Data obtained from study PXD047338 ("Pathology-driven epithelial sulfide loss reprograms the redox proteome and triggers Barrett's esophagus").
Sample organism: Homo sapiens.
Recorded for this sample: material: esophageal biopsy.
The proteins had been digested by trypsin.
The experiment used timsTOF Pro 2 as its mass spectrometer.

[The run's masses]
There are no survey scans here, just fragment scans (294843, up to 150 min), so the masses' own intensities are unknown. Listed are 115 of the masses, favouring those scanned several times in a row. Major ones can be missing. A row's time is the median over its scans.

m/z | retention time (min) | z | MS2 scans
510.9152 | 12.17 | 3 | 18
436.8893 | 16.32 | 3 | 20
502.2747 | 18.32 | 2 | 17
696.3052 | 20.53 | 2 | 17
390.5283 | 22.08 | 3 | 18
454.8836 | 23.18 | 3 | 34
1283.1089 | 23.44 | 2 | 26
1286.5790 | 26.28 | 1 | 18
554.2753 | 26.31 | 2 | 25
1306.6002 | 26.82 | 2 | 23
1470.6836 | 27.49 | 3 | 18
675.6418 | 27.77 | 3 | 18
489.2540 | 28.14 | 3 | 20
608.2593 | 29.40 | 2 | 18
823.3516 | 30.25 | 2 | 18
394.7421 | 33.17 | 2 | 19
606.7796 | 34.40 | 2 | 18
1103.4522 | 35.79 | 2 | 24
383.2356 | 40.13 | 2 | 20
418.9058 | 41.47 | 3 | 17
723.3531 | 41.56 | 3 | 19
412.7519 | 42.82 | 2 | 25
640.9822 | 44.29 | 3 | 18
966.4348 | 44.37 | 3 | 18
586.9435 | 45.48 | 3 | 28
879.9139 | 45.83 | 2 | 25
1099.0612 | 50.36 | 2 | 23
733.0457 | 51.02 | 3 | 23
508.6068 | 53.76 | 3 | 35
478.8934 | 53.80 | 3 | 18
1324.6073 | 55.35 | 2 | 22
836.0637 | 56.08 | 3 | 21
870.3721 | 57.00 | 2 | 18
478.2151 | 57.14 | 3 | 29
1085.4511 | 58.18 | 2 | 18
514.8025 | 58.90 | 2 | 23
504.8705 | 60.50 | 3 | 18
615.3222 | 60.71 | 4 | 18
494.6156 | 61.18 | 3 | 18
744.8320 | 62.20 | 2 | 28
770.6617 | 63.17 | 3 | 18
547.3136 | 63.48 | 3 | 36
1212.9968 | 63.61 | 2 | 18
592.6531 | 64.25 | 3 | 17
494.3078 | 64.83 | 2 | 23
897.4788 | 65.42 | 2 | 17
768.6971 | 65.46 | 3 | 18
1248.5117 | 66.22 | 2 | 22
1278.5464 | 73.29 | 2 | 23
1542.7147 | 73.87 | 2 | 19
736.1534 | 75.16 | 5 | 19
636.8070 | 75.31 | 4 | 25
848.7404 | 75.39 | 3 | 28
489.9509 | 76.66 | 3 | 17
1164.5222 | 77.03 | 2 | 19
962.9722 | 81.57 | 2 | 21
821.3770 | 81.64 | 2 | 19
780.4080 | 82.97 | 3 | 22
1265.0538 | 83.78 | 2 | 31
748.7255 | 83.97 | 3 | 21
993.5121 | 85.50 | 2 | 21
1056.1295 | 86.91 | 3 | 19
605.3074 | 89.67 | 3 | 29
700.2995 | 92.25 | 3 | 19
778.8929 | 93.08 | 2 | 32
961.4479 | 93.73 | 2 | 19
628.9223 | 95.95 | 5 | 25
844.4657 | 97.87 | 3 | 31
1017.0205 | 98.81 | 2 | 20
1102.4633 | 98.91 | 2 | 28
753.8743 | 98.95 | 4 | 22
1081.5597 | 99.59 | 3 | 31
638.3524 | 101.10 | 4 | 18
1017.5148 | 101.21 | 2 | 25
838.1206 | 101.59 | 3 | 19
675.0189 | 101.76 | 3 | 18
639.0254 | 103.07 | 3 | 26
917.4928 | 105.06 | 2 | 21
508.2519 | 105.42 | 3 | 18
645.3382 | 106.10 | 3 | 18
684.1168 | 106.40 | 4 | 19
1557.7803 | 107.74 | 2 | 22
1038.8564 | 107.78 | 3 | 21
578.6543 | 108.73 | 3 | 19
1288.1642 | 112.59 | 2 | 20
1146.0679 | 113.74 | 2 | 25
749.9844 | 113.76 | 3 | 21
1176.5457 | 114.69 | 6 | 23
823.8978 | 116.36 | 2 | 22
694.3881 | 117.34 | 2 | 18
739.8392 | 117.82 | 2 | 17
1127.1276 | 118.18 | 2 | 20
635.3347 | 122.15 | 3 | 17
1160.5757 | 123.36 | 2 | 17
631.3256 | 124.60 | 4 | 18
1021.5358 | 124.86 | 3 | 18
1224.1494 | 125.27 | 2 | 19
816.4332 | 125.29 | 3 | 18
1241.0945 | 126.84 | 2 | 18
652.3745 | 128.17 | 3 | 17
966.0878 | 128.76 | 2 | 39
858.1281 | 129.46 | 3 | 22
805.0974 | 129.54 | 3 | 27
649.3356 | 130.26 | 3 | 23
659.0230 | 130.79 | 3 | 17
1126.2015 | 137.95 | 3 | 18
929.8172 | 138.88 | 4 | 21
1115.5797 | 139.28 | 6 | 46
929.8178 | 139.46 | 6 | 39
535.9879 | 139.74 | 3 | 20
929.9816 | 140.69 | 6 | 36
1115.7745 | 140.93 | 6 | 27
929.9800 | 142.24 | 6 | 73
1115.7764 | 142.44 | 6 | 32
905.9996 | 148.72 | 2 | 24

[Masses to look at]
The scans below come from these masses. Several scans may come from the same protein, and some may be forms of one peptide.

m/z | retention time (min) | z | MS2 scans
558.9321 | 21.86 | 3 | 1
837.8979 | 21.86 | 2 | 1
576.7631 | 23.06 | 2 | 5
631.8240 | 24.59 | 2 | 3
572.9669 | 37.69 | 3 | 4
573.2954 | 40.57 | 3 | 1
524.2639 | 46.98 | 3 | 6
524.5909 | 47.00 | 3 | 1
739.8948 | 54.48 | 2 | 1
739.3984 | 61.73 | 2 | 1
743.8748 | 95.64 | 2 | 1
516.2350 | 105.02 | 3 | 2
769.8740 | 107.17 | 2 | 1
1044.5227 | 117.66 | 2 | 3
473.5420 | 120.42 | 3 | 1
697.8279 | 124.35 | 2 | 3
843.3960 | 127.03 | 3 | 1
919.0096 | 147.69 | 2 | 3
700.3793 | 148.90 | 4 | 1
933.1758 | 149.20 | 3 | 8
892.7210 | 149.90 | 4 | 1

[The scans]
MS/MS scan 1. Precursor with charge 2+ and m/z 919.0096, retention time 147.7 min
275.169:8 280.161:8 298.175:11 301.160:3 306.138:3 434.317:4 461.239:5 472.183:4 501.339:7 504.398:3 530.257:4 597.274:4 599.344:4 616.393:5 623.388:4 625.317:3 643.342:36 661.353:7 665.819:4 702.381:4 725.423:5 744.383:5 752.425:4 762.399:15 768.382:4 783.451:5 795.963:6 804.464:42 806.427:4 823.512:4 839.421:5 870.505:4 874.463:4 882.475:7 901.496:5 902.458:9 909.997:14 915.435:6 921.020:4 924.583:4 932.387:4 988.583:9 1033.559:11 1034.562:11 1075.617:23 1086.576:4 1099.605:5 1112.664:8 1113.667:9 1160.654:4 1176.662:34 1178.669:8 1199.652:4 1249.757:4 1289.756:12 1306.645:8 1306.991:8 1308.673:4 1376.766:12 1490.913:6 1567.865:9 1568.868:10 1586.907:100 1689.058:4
Putative peptide: YSPISITSALGM(ox)VLLGAK (confidence 0.99)
Protein: Serpin B3 (SERPINB3, P29508) (or a close relative)
Matched peaks: y16 at 1586.907; y8 at 804.464; b6-H2O at 643.342; y12 at 1176.662; y11 at 1075.617; b7 at 762.399; parent-H2O^2 at 909.997; y14 at 1376.766; y13 at 1289.756; internal SPI at 298.175; b10+i at 1034.562; b10 at 1033.559; b9-H2O at 902.458; y10 at 988.583; y12-CH4SO+i at 1113.667; y12-CH4SO at 1112.664; y3 at 275.169; y5 at 501.339; b6 at 661.353; b7-H2O at 744.383; b4 at 461.239; b5-H2O at 530.257; y10-CH4SO at 924.583

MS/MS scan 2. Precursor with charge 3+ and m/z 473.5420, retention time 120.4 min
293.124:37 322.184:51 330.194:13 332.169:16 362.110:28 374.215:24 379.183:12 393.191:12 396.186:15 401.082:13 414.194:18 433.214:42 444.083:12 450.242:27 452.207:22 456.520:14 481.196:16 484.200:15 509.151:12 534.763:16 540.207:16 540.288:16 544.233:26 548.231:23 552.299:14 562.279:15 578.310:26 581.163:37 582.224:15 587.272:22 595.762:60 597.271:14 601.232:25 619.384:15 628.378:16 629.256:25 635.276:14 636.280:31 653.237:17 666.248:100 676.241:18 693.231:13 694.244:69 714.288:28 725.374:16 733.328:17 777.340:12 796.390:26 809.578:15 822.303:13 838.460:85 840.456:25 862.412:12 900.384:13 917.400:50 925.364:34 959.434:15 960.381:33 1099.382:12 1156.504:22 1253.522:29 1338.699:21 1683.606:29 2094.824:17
Putative peptide: FM(ox)FDLFQQFR with an aluminium ion in place of three protons (+23.958 Da); the site is not settled (confidence 0.90)
Protein: Serpin B3 (SERPINB3, P29508) (or a close relative)
Matched peaks: y6 at 838.460; b5 at 694.244; y2 at 322.184; y3-NH3 at 433.214; b4 at 581.163; y9^2 at 636.280; y9-H2O at 1253.522; y3 at 450.242; y4 at 578.310; parent-CH4SO^3 at 452.207; b5-H2O at 676.241; y5 at 725.374; y7-H2O at 959.434

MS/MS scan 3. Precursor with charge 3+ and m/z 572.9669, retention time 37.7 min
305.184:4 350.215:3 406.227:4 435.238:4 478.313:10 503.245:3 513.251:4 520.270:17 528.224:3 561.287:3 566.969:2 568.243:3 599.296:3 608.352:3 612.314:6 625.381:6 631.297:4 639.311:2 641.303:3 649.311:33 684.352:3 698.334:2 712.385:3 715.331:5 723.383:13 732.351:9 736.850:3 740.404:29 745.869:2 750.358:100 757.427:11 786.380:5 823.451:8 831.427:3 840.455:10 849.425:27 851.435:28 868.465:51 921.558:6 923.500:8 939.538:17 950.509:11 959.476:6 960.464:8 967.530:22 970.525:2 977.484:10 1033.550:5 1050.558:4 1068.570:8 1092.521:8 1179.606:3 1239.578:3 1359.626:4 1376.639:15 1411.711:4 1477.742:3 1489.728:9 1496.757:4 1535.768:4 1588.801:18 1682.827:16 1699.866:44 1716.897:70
Putative peptide: KVLHFDQVTENTTGK (confidence 0.99)
Protein: Serpin B3 (SERPINB3, P29508)
Matched peaks: y7 at 750.358; b7 at 868.465; y6 at 649.311; b6 at 740.404; b7-NH3 at 851.435; y8 at 849.425; b8 at 967.530; y14 at 1588.801; y5 at 520.270; a8 at 939.538; y12 at 1376.639; b6-NH3 at 723.383; b8-NH3 at 950.509; b4 at 478.313; y9 at 977.484; y13 at 1489.728; y7-H2O at 732.351; y9-NH3 at 960.464; y10 at 1092.521; b9 at 1068.570; y9-H2O at 959.476; b5 at 625.381; y14-NH3^2 at 786.380; b9-H2O at 1050.558; y6-H2O at 631.297; y3 at 305.184; y12-NH3 at 1359.626; y4 at 406.227; b10-H2O at 1179.606; y13-NH3^2 at 736.850; y11 at 1239.578; y5-NH3 at 503.245; internal VLH at 350.215; b5-NH3 at 608.352; parent-H2O^3 at 566.969

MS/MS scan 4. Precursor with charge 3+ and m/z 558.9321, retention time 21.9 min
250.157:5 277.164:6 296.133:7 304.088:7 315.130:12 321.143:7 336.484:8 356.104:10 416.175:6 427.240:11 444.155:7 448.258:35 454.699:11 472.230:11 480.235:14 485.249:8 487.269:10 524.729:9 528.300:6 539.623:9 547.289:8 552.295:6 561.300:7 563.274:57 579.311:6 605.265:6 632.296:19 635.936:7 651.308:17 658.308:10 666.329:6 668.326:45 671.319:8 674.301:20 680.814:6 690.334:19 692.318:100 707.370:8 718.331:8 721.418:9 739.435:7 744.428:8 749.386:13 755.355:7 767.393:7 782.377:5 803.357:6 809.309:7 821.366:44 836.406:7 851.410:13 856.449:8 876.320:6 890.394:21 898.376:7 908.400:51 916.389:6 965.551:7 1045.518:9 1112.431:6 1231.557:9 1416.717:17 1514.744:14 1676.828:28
Putative peptide: YKSTTSVSEEDVSSR (confidence 0.90)
Protein: PRKC apoptosis WT1 regulator protein (PAWR, Q96IZ0)
Matched peaks: y6 at 692.318; y5 at 563.274; y8 at 908.400; b6 at 668.326; y7 at 821.366; y4 at 448.258; y8-H2O at 890.394; y6-H2O at 674.301; b6-NH3 at 651.308; b7-H2O at 749.386; y8^2 at 454.699; b8-H2O at 836.406; b7 at 767.393; y7-H2O at 803.357; b11-H2O^2 at 605.265

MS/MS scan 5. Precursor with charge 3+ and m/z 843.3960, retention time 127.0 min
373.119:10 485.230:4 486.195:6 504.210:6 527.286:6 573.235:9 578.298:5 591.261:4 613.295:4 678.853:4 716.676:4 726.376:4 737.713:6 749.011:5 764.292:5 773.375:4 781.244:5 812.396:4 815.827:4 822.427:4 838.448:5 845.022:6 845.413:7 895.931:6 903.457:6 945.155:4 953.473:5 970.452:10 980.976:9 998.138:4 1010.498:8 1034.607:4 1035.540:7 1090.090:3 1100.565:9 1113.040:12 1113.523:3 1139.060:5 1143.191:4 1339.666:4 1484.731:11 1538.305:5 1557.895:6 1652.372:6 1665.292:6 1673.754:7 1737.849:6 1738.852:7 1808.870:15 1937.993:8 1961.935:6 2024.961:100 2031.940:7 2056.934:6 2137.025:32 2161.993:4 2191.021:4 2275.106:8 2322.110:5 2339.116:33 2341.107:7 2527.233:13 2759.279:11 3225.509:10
Putative peptide: (ac)-M(ox)NSLSEANTKFM(ox)FDLFQQFR (confidence 0.99)
Protein: Serpin B3 (SERPINB3, P29508) (or a close relative)
Matched peaks: y16 at 2024.961; y19 at 2339.116; y14 at 1808.870; y18^2 at 1113.040; b3-H2O at 373.119; b5-H2O at 573.235; y8 at 1100.565; y19-CH4SO at 2275.106; y13+i at 1738.852; y14-H2O^2 at 895.931; y13 at 1737.849; b4 at 504.210; b4-H2O at 486.195; y7 at 953.473; y6 at 838.448; y19-NH3 at 2322.110; y4 at 578.298; y12^2 at 812.396

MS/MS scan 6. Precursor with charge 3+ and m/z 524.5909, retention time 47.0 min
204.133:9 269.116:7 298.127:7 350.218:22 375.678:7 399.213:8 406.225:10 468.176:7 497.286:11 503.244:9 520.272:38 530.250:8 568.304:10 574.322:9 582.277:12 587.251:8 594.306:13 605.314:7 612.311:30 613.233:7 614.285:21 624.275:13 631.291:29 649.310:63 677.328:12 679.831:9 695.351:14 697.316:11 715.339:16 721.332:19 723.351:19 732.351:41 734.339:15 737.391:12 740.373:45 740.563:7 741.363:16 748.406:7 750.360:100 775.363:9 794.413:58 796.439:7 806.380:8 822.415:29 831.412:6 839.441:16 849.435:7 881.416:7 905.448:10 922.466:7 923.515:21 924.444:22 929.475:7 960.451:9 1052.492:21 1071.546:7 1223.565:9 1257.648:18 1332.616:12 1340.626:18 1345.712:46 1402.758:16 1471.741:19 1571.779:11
Relative to scan 3, this peptide measures about 145.13 Da lighter. Shared peaks include scan 3's y4, y5, y6, y7 and y8. Moved by the same mass: that scan's b7 to 723.351 (b6 here), b8 to 822.415 (b7 here).
Putative peptide: VLHFDQ(-nh3)VTENTTGK (confidence 0.75); else another sequence or form (confidence 0.25)
Protein: Serpin B3 (SERPINB3, P29508), if the peptide is right
Matched peaks: y7 at 750.360; y6 at 649.310; a7 at 794.413; y7-H2O at 732.351; y5 at 520.272; b5 at 612.311; b7 at 822.415; b3 at 350.218; b9 at 1052.492; b6 at 723.351; a6 at 695.351; b5-H2O at 594.306; b4 at 497.286; y4 at 406.225; b8-H2O at 905.448; y2 at 204.133; y9 at 960.451; y5-NH3 at 503.244; y7^2 at 375.678; y8 at 849.435; y8-H2O at 831.412

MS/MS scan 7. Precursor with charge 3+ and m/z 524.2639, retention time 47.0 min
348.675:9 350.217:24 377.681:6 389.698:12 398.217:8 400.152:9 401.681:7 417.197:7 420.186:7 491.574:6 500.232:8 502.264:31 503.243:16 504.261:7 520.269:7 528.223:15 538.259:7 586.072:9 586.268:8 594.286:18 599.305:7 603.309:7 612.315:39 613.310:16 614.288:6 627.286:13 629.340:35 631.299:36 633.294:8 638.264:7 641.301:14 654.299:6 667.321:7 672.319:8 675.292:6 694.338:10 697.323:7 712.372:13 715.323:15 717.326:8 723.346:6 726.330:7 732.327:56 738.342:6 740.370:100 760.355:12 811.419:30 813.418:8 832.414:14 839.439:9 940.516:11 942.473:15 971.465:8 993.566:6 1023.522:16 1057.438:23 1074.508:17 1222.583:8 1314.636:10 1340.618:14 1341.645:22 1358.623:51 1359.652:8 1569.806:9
Putative peptide: VLHFDQVTE(-h2o)NTTGK (confidence 0.60); else VLHFDQVT(-h2o)ENTTGK (confidence 0.20); else another sequence or form (confidence 0.20)
Protein: Serpin B3 (SERPINB3, P29508), if the peptide is right
Matched peaks, assuming the first: b6 at 740.370; y12 at 1358.623; b5 at 612.315; y6 at 631.299; y5-H2O at 502.264; b3 at 350.217; y10 at 1074.508; y5-NH3 at 503.243; y7-NH3 at 715.323; y12-H2O at 1340.618; a6 at 712.372; b7 at 839.439; y8-H2O at 813.418; internal LHF at 398.217; y5 at 520.269; y6-NH3 at 614.288; b6-NH3 at 723.346

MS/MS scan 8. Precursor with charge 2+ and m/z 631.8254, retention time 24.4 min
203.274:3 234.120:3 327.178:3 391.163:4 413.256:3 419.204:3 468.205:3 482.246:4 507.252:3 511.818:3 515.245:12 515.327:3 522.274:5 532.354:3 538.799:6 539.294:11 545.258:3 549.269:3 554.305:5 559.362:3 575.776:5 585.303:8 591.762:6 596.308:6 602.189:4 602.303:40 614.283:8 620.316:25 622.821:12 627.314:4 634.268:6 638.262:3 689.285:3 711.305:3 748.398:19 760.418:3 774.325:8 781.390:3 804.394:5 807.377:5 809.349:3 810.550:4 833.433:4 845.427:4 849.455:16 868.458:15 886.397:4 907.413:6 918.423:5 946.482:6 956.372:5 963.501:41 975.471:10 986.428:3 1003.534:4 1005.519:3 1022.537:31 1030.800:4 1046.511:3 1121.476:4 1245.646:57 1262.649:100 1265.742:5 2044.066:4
Putative peptide: ADINTKW(ox)AATR (confidence 0.90)
Protein: Large ribosomal subunit protein eL14 (RPL14, P50914)
Matched peaks: parent at 1262.649; y8 at 963.501; y5-H2O at 602.303; y5 at 620.316; y6 at 748.398; y7 at 849.455; parent-H2O^2 at 622.821; b5 at 515.245; y10^2 at 596.308; y9^2 at 538.799; y8-NH3 at 946.482; y8^2 at 482.246; b7 at 845.427

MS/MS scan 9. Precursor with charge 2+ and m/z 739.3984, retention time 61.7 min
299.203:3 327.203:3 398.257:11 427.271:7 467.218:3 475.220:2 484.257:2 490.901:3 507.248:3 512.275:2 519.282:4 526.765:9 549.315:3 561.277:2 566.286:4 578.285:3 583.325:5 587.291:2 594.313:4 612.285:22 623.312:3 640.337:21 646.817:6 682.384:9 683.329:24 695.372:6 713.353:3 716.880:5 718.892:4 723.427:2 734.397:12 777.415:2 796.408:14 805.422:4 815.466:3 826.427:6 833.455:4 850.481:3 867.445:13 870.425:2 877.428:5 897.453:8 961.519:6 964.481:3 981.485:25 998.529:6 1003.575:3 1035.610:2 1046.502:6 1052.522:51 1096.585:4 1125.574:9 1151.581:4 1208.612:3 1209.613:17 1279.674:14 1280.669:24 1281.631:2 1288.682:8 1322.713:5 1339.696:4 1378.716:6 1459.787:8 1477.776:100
Putative peptide: VVAGVANALAHRYH (confidence 0.99)
Protein: Hemoglobin subunit beta (HBB, P02070, Bos taurus) (or a close relative), a common contaminant
Matched peaks: parent at 1477.776; y9 at 1052.522; y8 at 981.485; y5 at 683.329; y4 at 612.285; y12^2 at 640.337; y6 at 796.408; y7 at 867.445; y9^2 at 526.765; b8 at 682.384; y13 at 1378.716; b13 at 1322.713; y10 at 1151.581; b7-NH3 at 594.313; a4 at 299.203; y11 at 1208.612; b4 at 327.203

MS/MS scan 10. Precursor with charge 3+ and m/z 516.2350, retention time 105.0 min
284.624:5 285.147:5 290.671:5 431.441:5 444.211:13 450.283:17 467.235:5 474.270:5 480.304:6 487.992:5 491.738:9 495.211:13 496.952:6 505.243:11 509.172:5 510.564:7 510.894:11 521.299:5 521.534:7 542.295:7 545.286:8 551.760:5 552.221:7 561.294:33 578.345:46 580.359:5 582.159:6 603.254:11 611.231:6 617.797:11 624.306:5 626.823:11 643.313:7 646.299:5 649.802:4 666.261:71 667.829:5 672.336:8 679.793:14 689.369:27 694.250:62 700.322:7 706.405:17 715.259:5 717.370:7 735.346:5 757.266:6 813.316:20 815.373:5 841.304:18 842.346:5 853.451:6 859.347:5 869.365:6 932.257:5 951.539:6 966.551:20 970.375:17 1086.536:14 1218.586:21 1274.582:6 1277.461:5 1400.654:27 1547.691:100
Relative to scan 2, the neutral mass is about 128.08 Da heavier. The peaks in common include that scan's b5. Moved by the same mass, divided by the ion's charge: that scan's y4 to 706.405 (y5 here), y5 to 853.451 (y6 here), y6 to 966.551 (y7 here), y9^2 to 700.322 (y10^2 here).
Putative peptide: FM(ox)FDLFQQFRK + an aluminium ion in place of three protons (+23.958 Da) (site open) (confidence 0.90)
Protein: Serpin B3 (SERPINB3, P29508) (or a close relative)
Matched peaks: b5 at 694.250; y4 at 578.345; y5-NH3 at 689.369; y7 at 966.551; b6 at 841.304; y3 at 450.283; y5 at 706.405; parent-NH3^3+i at 510.894; y9-H2O^2 at 617.797; parent-NH3^3 at 510.564; y10^2 at 700.322; y6 at 853.451

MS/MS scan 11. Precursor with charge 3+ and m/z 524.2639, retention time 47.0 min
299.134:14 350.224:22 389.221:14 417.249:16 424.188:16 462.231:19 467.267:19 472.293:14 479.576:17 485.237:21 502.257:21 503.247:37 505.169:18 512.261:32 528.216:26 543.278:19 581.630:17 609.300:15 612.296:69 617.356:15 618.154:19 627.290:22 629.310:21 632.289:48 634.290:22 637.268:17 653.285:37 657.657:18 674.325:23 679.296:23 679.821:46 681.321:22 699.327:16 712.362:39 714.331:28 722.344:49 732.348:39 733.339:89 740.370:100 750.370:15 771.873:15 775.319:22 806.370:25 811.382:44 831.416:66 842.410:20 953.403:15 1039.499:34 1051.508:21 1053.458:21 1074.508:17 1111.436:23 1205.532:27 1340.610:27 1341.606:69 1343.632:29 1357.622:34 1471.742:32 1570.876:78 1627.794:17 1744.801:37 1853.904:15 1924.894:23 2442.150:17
Putative peptide: VLHFDQVT(-h2o)ENTTGK (confidence 0.60); else VLHFDQVTENT(-h2o)TGK (confidence 0.15); else VLHFDQVTENTT(-h2o)GK (confidence 0.15); else another sequence or form (confidence 0.10)
Protein: Serpin B3 (SERPINB3, P29508)
Matched peaks, assuming the first: b6 at 740.370; y12-NH3 at 1341.606; y8 at 831.416; y6-NH3 at 632.289; y12^2 at 679.821; y7 at 732.348; y5-NH3 at 503.247; y13 at 1471.742; y7-H2O at 714.331; y12-H2O at 1340.610; internal HFDQ at 528.216; b3 at 350.224; y5-H2O at 502.257; b9 at 1051.508; y10 at 1074.508

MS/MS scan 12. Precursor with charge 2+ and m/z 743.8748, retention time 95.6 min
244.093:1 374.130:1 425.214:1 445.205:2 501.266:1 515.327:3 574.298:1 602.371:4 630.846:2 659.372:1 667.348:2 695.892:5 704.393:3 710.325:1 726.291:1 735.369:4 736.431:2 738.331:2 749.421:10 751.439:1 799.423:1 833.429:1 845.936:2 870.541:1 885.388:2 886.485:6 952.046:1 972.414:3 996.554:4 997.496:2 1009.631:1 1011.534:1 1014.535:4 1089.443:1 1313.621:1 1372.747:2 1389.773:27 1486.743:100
Putative peptide: (pyro)-QDFVQHFSQIVR (confidence 0.99)
Protein: Farnesyl pyrophosphate synthase (FDPS, P14324)
Matched peaks: parent at 1486.743; y6 at 749.421; y7 at 886.485; y8 at 1014.535; parent-NH3^2 at 735.369; y5 at 602.371; y8-H2O at 996.554; y4 at 515.327; b8 at 972.414; y10^2 at 630.846; b7 at 885.388; b6 at 738.331; a6 at 710.325; b3 at 374.130

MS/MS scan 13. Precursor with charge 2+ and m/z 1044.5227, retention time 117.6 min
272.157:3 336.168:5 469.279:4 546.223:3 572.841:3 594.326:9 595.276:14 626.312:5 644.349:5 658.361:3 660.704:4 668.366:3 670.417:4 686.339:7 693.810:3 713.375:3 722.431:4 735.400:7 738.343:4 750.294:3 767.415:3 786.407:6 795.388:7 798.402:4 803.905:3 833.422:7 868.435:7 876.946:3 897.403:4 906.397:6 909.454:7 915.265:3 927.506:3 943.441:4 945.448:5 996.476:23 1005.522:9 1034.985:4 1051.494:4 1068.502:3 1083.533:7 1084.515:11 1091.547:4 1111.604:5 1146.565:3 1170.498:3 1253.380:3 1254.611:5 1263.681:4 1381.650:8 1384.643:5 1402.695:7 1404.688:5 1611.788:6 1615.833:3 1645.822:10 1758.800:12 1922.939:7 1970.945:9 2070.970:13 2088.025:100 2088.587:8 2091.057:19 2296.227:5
Putative peptide: SKENNIFYSPISITSALGM(ox) (confidence 0.65); else another sequence or form (confidence 0.35)
Protein: Serpin B3 (SERPINB3, P29508) (or a close relative), if the peptide is right
Matched peaks: parent at 2088.025; b8 at 996.476; y6 at 595.276; y10 at 1005.522; y8 at 795.388; b16-NH3^2 at 868.435; b6 at 686.339; y13 at 1402.695; b7 at 833.422; y15-H2O at 1611.788; b16^2 at 876.946

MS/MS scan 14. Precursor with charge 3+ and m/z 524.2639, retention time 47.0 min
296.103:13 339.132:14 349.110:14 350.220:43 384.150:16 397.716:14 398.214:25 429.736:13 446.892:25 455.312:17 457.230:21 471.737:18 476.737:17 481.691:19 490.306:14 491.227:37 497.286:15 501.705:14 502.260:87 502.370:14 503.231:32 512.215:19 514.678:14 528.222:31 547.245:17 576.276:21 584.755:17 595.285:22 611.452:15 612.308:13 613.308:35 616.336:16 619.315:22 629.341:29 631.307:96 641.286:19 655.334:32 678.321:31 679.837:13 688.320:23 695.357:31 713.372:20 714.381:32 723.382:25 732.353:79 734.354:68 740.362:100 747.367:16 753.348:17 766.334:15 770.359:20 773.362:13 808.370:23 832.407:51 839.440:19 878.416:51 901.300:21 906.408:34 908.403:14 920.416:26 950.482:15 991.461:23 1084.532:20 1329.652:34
Putative peptide: VLHFDQVTENT(-h2o)TGK (confidence 0.40); else VLHFDQVTENTT(-h2o)GK (confidence 0.40); else another sequence or form (confidence 0.20)
Protein: Serpin B3 (SERPINB3, P29508)
Matched peaks, assuming the first: b6 at 740.362; y6 at 631.307; y5 at 502.260; y7 at 732.353; b3 at 350.220; internal HFDQ at 528.222; b7 at 839.440; y9-NH3^2 at 471.737; b4 at 497.286; b5 at 612.308

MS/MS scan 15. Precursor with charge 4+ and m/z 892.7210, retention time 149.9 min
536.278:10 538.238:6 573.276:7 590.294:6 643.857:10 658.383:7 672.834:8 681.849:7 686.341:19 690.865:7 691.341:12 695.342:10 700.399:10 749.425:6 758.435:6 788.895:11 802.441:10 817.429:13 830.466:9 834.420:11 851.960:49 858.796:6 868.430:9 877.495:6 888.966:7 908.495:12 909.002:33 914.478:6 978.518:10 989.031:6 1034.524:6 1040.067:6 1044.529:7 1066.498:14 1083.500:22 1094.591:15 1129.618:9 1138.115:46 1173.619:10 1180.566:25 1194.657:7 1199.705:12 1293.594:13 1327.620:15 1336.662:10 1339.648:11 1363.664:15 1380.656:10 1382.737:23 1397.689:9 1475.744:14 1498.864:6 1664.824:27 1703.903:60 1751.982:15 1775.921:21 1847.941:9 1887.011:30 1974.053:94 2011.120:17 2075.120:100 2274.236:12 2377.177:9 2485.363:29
Putative peptide: SKENNIFYSPISITSALGM(ox)VLLGAKDNTAQQIK (confidence 0.90)
Protein: Serpin B3 (SERPINB3, P29508)
Matched peaks: y20 at 2075.120; y19 at 1974.053; y16^2 at 851.960; y22^2 at 1138.115; y18 at 1887.011; y24 at 2485.363; b15-NH3 at 1664.824; b10 at 1180.566; y13-NH3 at 1382.737; b9 at 1083.500; b6 at 686.341; y20-CH4SO at 2011.120; y21^2 at 1094.591; b12-NH3 at 1363.664; b13-H2O at 1475.744; b9-NH3 at 1066.498; y17^2 at 908.495; b14-H2O^2 at 788.895; y13^2 at 700.399; y19-H2O^2 at 978.518; y7 at 802.441; y11 at 1173.619; y12^2 at 643.857; b12 at 1380.656; b16-NH3^2 at 868.430; y22-NH3^2 at 1129.618; b17-H2O at 1847.941; y23^2 at 1194.657; b12-H2O^2 at 681.849; y14 at 1498.864

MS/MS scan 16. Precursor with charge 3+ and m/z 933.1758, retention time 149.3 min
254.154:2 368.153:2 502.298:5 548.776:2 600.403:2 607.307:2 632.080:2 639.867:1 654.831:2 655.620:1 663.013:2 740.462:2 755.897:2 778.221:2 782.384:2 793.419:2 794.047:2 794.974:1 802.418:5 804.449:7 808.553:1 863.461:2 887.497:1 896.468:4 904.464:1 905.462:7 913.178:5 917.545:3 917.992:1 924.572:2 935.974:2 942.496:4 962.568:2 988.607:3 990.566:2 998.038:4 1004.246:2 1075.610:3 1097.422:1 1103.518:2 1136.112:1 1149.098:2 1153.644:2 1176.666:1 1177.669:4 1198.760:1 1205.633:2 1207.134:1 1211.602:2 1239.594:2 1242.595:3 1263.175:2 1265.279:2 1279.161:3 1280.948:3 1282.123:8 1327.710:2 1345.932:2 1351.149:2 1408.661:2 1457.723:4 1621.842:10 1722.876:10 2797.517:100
Relative to scan 1, the neutral mass is about 960.50 Da heavier. The peaks in common include that scan's y8, y11 and y12. Shifted by that mass: scan 1's b6 to 1621.842 (b14 here), b7 to 1722.876 (b15 here).
Putative peptide: KSKENNIFYSPISITSALGM(ox)VLLGAK (confidence 0.90)
Protein: Serpin B3 (SERPINB3, P29508) (or a close relative)
Matched peaks: parent at 2797.517; b15 at 1722.876; b14 at 1621.842; y8 at 804.449; b16^2 at 905.462; b14-H2O^2 at 802.418; b16-H2O^2 at 896.468; y11 at 1075.610; y9 at 917.545; b22^2 at 1205.633; y6 at 600.403; b10 at 1211.602; b21^2 at 1149.098; y8-CH4SO at 740.462; b11^2 at 654.831; y12 at 1176.666

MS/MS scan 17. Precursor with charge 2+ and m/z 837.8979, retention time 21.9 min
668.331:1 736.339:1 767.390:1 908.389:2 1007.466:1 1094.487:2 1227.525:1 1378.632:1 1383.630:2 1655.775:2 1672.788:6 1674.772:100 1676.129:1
Same neutral mass as scan 4, in a different charge state and at about the same time. The peaks in common include scan 4's b6, b7 and y8.
Putative peptide: YKSTTSVSEEDVSSR (confidence 0.90)
Protein: PRKC apoptosis WT1 regulator protein (PAWR, Q96IZ0)
Matched peaks: parent at 1674.772; y8 at 908.389; y10 at 1094.487; y13 at 1383.630; b7 at 767.390; b6 at 668.331; y9 at 1007.466; b11 at 1227.525

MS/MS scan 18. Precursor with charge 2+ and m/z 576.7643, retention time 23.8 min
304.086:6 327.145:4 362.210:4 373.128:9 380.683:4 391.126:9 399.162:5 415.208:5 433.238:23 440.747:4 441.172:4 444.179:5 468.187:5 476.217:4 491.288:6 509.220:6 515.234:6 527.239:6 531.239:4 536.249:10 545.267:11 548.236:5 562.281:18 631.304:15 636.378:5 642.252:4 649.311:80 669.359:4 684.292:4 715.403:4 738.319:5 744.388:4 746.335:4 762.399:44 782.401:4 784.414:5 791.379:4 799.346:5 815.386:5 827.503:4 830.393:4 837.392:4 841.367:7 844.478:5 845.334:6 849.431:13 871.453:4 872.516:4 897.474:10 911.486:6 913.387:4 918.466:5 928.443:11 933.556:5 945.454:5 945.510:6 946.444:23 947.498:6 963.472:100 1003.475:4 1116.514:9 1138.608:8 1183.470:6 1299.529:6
Putative peptide: (ac)-M(ox)NSLSEANTK (confidence 0.99)
Protein: Serpin B3 (SERPINB3, P29508) (or a close relative)
Matched peaks: y9 at 963.472; y6 at 649.311; y7 at 762.399; y4 at 433.238; y9-NH3 at 946.444; y5 at 562.281; y6-H2O at 631.304; y8 at 849.431; b3 at 391.126; b8-CH4SO at 841.367; y9-H2O at 945.454; y7-H2O at 744.388

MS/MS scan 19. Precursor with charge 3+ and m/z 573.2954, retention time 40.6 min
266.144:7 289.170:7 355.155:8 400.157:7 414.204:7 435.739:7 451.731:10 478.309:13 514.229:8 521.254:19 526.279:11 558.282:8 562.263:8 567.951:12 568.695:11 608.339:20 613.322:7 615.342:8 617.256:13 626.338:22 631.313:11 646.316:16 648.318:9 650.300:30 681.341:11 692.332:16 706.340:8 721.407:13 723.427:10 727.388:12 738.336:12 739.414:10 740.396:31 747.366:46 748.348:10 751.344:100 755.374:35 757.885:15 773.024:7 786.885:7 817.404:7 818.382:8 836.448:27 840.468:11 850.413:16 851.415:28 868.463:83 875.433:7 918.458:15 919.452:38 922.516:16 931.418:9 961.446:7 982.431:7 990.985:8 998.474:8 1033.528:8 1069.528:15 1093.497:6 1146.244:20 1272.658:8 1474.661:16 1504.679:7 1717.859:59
Relative to scan 3, this peptide measures about 0.99 Da heavier. The peaks in common include scan 3's b4 and b7. Moved by the same mass: that scan's y5 to 521.254, y6 to 650.300, y7 to 751.344, y8 to 850.413, y10 to 1093.497.
Putative peptide: KVLHFDQVTEN(deam)TTGK (confidence 0.95)
Protein: Serpin B3 (SERPINB3, P29508)
Matched peaks: y7 at 751.344; b7 at 868.463; parent at 1717.859; y6 at 650.300; y5 at 521.254; y8 at 850.413; b4 at 478.309; b9-NH3^2 at 526.279; a7 at 840.468; b11-NH3^2 at 648.318; y9-NH3 at 961.446; internal HFD at 400.157; y14-NH3^2 at 786.885; y10 at 1093.497

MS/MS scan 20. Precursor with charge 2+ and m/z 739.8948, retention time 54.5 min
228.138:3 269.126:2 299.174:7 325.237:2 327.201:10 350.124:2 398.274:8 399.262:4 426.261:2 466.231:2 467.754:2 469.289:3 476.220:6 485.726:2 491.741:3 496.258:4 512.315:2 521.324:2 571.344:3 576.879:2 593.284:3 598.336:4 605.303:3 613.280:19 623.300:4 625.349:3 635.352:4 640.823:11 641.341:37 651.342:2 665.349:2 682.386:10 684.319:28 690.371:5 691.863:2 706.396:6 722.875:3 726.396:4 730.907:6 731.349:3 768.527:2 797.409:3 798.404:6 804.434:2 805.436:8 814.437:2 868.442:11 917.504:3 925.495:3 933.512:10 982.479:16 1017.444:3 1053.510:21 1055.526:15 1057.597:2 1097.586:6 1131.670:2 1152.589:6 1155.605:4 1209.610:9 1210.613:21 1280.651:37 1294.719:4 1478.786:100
Against scan 9, this peptide measures about 0.99 Da heavier. Shared peaks include that scan's b4 and b8. Moved by the same mass: scan 9's y4 to 613.280, y5 to 684.319, y6 to 797.409, y7 to 868.442, y8 to 982.479.
Putative peptide: VVAGVANALAHR(cit)YH (confidence 0.80); else another sequence or form (confidence 0.20)
Protein: Hemoglobin subunit beta (HBB, P02070, Bos taurus) (or a close relative), a common contaminant, if the peptide is right
Matched peaks: parent at 1478.786; y12 at 1280.651; y5 at 684.319; y9 at 1053.510; y4 at 613.280; y8 at 982.479; y7 at 868.442; y12^2 at 640.823; b4 at 327.201; b8 at 682.386; y11 at 1209.610; y3 at 476.220; y10 at 1152.589; y13^2 at 690.371; y6 at 797.409; y8^2 at 491.741; y11^2 at 605.303; b8-NH3 at 665.349

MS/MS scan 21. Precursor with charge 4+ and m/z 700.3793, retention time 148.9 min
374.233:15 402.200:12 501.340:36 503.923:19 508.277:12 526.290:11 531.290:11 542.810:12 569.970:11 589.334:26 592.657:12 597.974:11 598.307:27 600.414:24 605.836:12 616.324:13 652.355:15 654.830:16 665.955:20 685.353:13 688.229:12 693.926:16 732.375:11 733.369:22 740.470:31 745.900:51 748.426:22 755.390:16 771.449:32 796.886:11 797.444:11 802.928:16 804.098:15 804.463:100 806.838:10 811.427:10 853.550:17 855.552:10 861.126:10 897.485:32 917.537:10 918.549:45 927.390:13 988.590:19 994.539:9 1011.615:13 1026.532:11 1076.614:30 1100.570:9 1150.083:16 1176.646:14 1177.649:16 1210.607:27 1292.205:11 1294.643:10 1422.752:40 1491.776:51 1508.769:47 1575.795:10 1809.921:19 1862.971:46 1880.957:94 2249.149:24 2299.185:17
Putative peptide: no reliable match

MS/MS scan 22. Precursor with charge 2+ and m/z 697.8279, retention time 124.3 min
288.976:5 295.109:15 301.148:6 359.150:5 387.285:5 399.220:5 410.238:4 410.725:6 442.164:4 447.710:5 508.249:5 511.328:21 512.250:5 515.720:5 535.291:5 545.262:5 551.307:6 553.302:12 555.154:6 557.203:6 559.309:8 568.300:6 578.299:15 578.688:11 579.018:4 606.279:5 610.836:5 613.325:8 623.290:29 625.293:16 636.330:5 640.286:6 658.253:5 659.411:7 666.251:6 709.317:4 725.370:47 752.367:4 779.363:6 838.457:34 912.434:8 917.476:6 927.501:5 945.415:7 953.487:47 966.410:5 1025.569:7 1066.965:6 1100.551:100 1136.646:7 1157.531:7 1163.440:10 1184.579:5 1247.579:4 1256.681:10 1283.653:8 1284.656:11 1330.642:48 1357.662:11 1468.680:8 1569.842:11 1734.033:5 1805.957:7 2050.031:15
Compared with scan 2, the neutral mass is about 23.96 Da lighter. The peaks in common include that scan's y4, y5 and y6. Shifted by that mass: scan 2's b4 to 557.203.
Putative peptide: FM(ox)FDLFQQFR (confidence 0.99)
Protein: Serpin B3 (SERPINB3, P29508) (or a close relative)
Matched peaks: y8 at 1100.551; y5 at 725.370; y7 at 953.487; y6 at 838.457; b2 at 295.109; y4 at 578.299; b7 at 945.415; b4 at 557.203; y9 at 1247.579

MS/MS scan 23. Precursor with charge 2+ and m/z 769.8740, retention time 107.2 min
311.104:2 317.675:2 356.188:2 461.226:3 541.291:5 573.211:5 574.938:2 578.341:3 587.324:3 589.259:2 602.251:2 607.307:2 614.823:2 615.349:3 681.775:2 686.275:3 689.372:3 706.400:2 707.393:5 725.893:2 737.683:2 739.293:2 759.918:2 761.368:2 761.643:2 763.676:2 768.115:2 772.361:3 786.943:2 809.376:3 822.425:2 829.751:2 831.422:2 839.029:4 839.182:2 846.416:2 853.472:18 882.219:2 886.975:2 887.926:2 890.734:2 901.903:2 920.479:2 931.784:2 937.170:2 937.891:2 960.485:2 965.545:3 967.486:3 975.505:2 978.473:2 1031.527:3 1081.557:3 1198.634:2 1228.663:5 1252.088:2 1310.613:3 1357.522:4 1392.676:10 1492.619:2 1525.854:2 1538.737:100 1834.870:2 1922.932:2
Putative peptide: FM(diox)FDLFQQFRK (confidence 0.90)
Protein: Serpin B3 (SERPINB3, P29508) (or a close relative)
Matched peaks: parent at 1538.737; y6 at 853.472; b4 at 573.211; y8^2 at 541.291; y9 at 1228.663; y4 at 578.341; y5-NH3 at 689.372; b5 at 686.275; y5 at 706.400; parent-NH3^2 at 761.368; y9^2 at 614.823; b2 at 311.104

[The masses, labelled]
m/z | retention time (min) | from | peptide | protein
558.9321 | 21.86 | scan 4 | YKSTTSVSEEDVSSR | PAWR
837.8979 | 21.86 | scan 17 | YKSTTSVSEEDVSSR | PAWR
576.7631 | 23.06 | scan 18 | (ac)-M(ox)NSLSEANTK | SERPINB3 (or a close relative)
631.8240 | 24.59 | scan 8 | ADINTKW(ox)AATR | RPL14
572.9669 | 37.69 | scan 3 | KVLHFDQVTENTTGK | SERPINB3
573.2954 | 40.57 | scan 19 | KVLHFDQVTEN(deam)TTGK | SERPINB3
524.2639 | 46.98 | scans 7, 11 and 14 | VLHFDQVTE(-h2o)NTTGK (uncertain) | SERPINB3, if the peptide is right
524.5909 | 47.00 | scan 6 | VLHFDQ(-nh3)VTENTTGK (uncertain) | SERPINB3, if the peptide is right
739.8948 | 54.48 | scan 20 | VVAGVANALAHR(cit)YH (uncertain) | HBB of Bos taurus (or a close relative), a contaminant, if the peptide is right
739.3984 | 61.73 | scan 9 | VVAGVANALAHRYH | HBB of Bos taurus (or a close relative), a contaminant
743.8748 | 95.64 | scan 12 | (pyro)-QDFVQHFSQIVR | FDPS
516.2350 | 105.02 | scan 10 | FM(ox)FDLFQQFRK and an aluminium ion in place of three protons (+23.958 Da), position not fixed by the fragments | SERPINB3 (or a close relative)
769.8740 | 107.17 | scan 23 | FM(diox)FDLFQQFRK | SERPINB3 (or a close relative)
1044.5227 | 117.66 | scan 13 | SKENNIFYSPISITSALGM(ox) (uncertain) | SERPINB3 (or a close relative), if the peptide is right
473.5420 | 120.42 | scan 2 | FM(ox)FDLFQQFR and an aluminium ion in place of three protons (+23.958 Da), position not fixed by the fragments | SERPINB3 (or a close relative)
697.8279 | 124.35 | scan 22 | FM(ox)FDLFQQFR | SERPINB3 (or a close relative)
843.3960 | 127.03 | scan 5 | (ac)-M(ox)NSLSEANTKFM(ox)FDLFQQFR | SERPINB3 (or a close relative)
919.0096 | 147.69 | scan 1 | YSPISITSALGM(ox)VLLGAK | SERPINB3 (or a close relative)
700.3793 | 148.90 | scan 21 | unknown | -
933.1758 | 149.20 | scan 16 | KSKENNIFYSPISITSALGM(ox)VLLGAK | SERPINB3 (or a close relative)
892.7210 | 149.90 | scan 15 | SKENNIFYSPISITSALGM(ox)VLLGAKDNTAQQIK | SERPINB3

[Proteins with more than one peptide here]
- Scans 1, 2, 3, 5, 10, 11, 14, 15, 16, 18, 19, 22 and 23: 9 peptides of Serpin B3 (SERPINB3, P29508). These scans cover residues 1-69 of its 390 residues. 6 of the peptides could also come from a close relative. Scans 6, 7 and 13 may belong here too.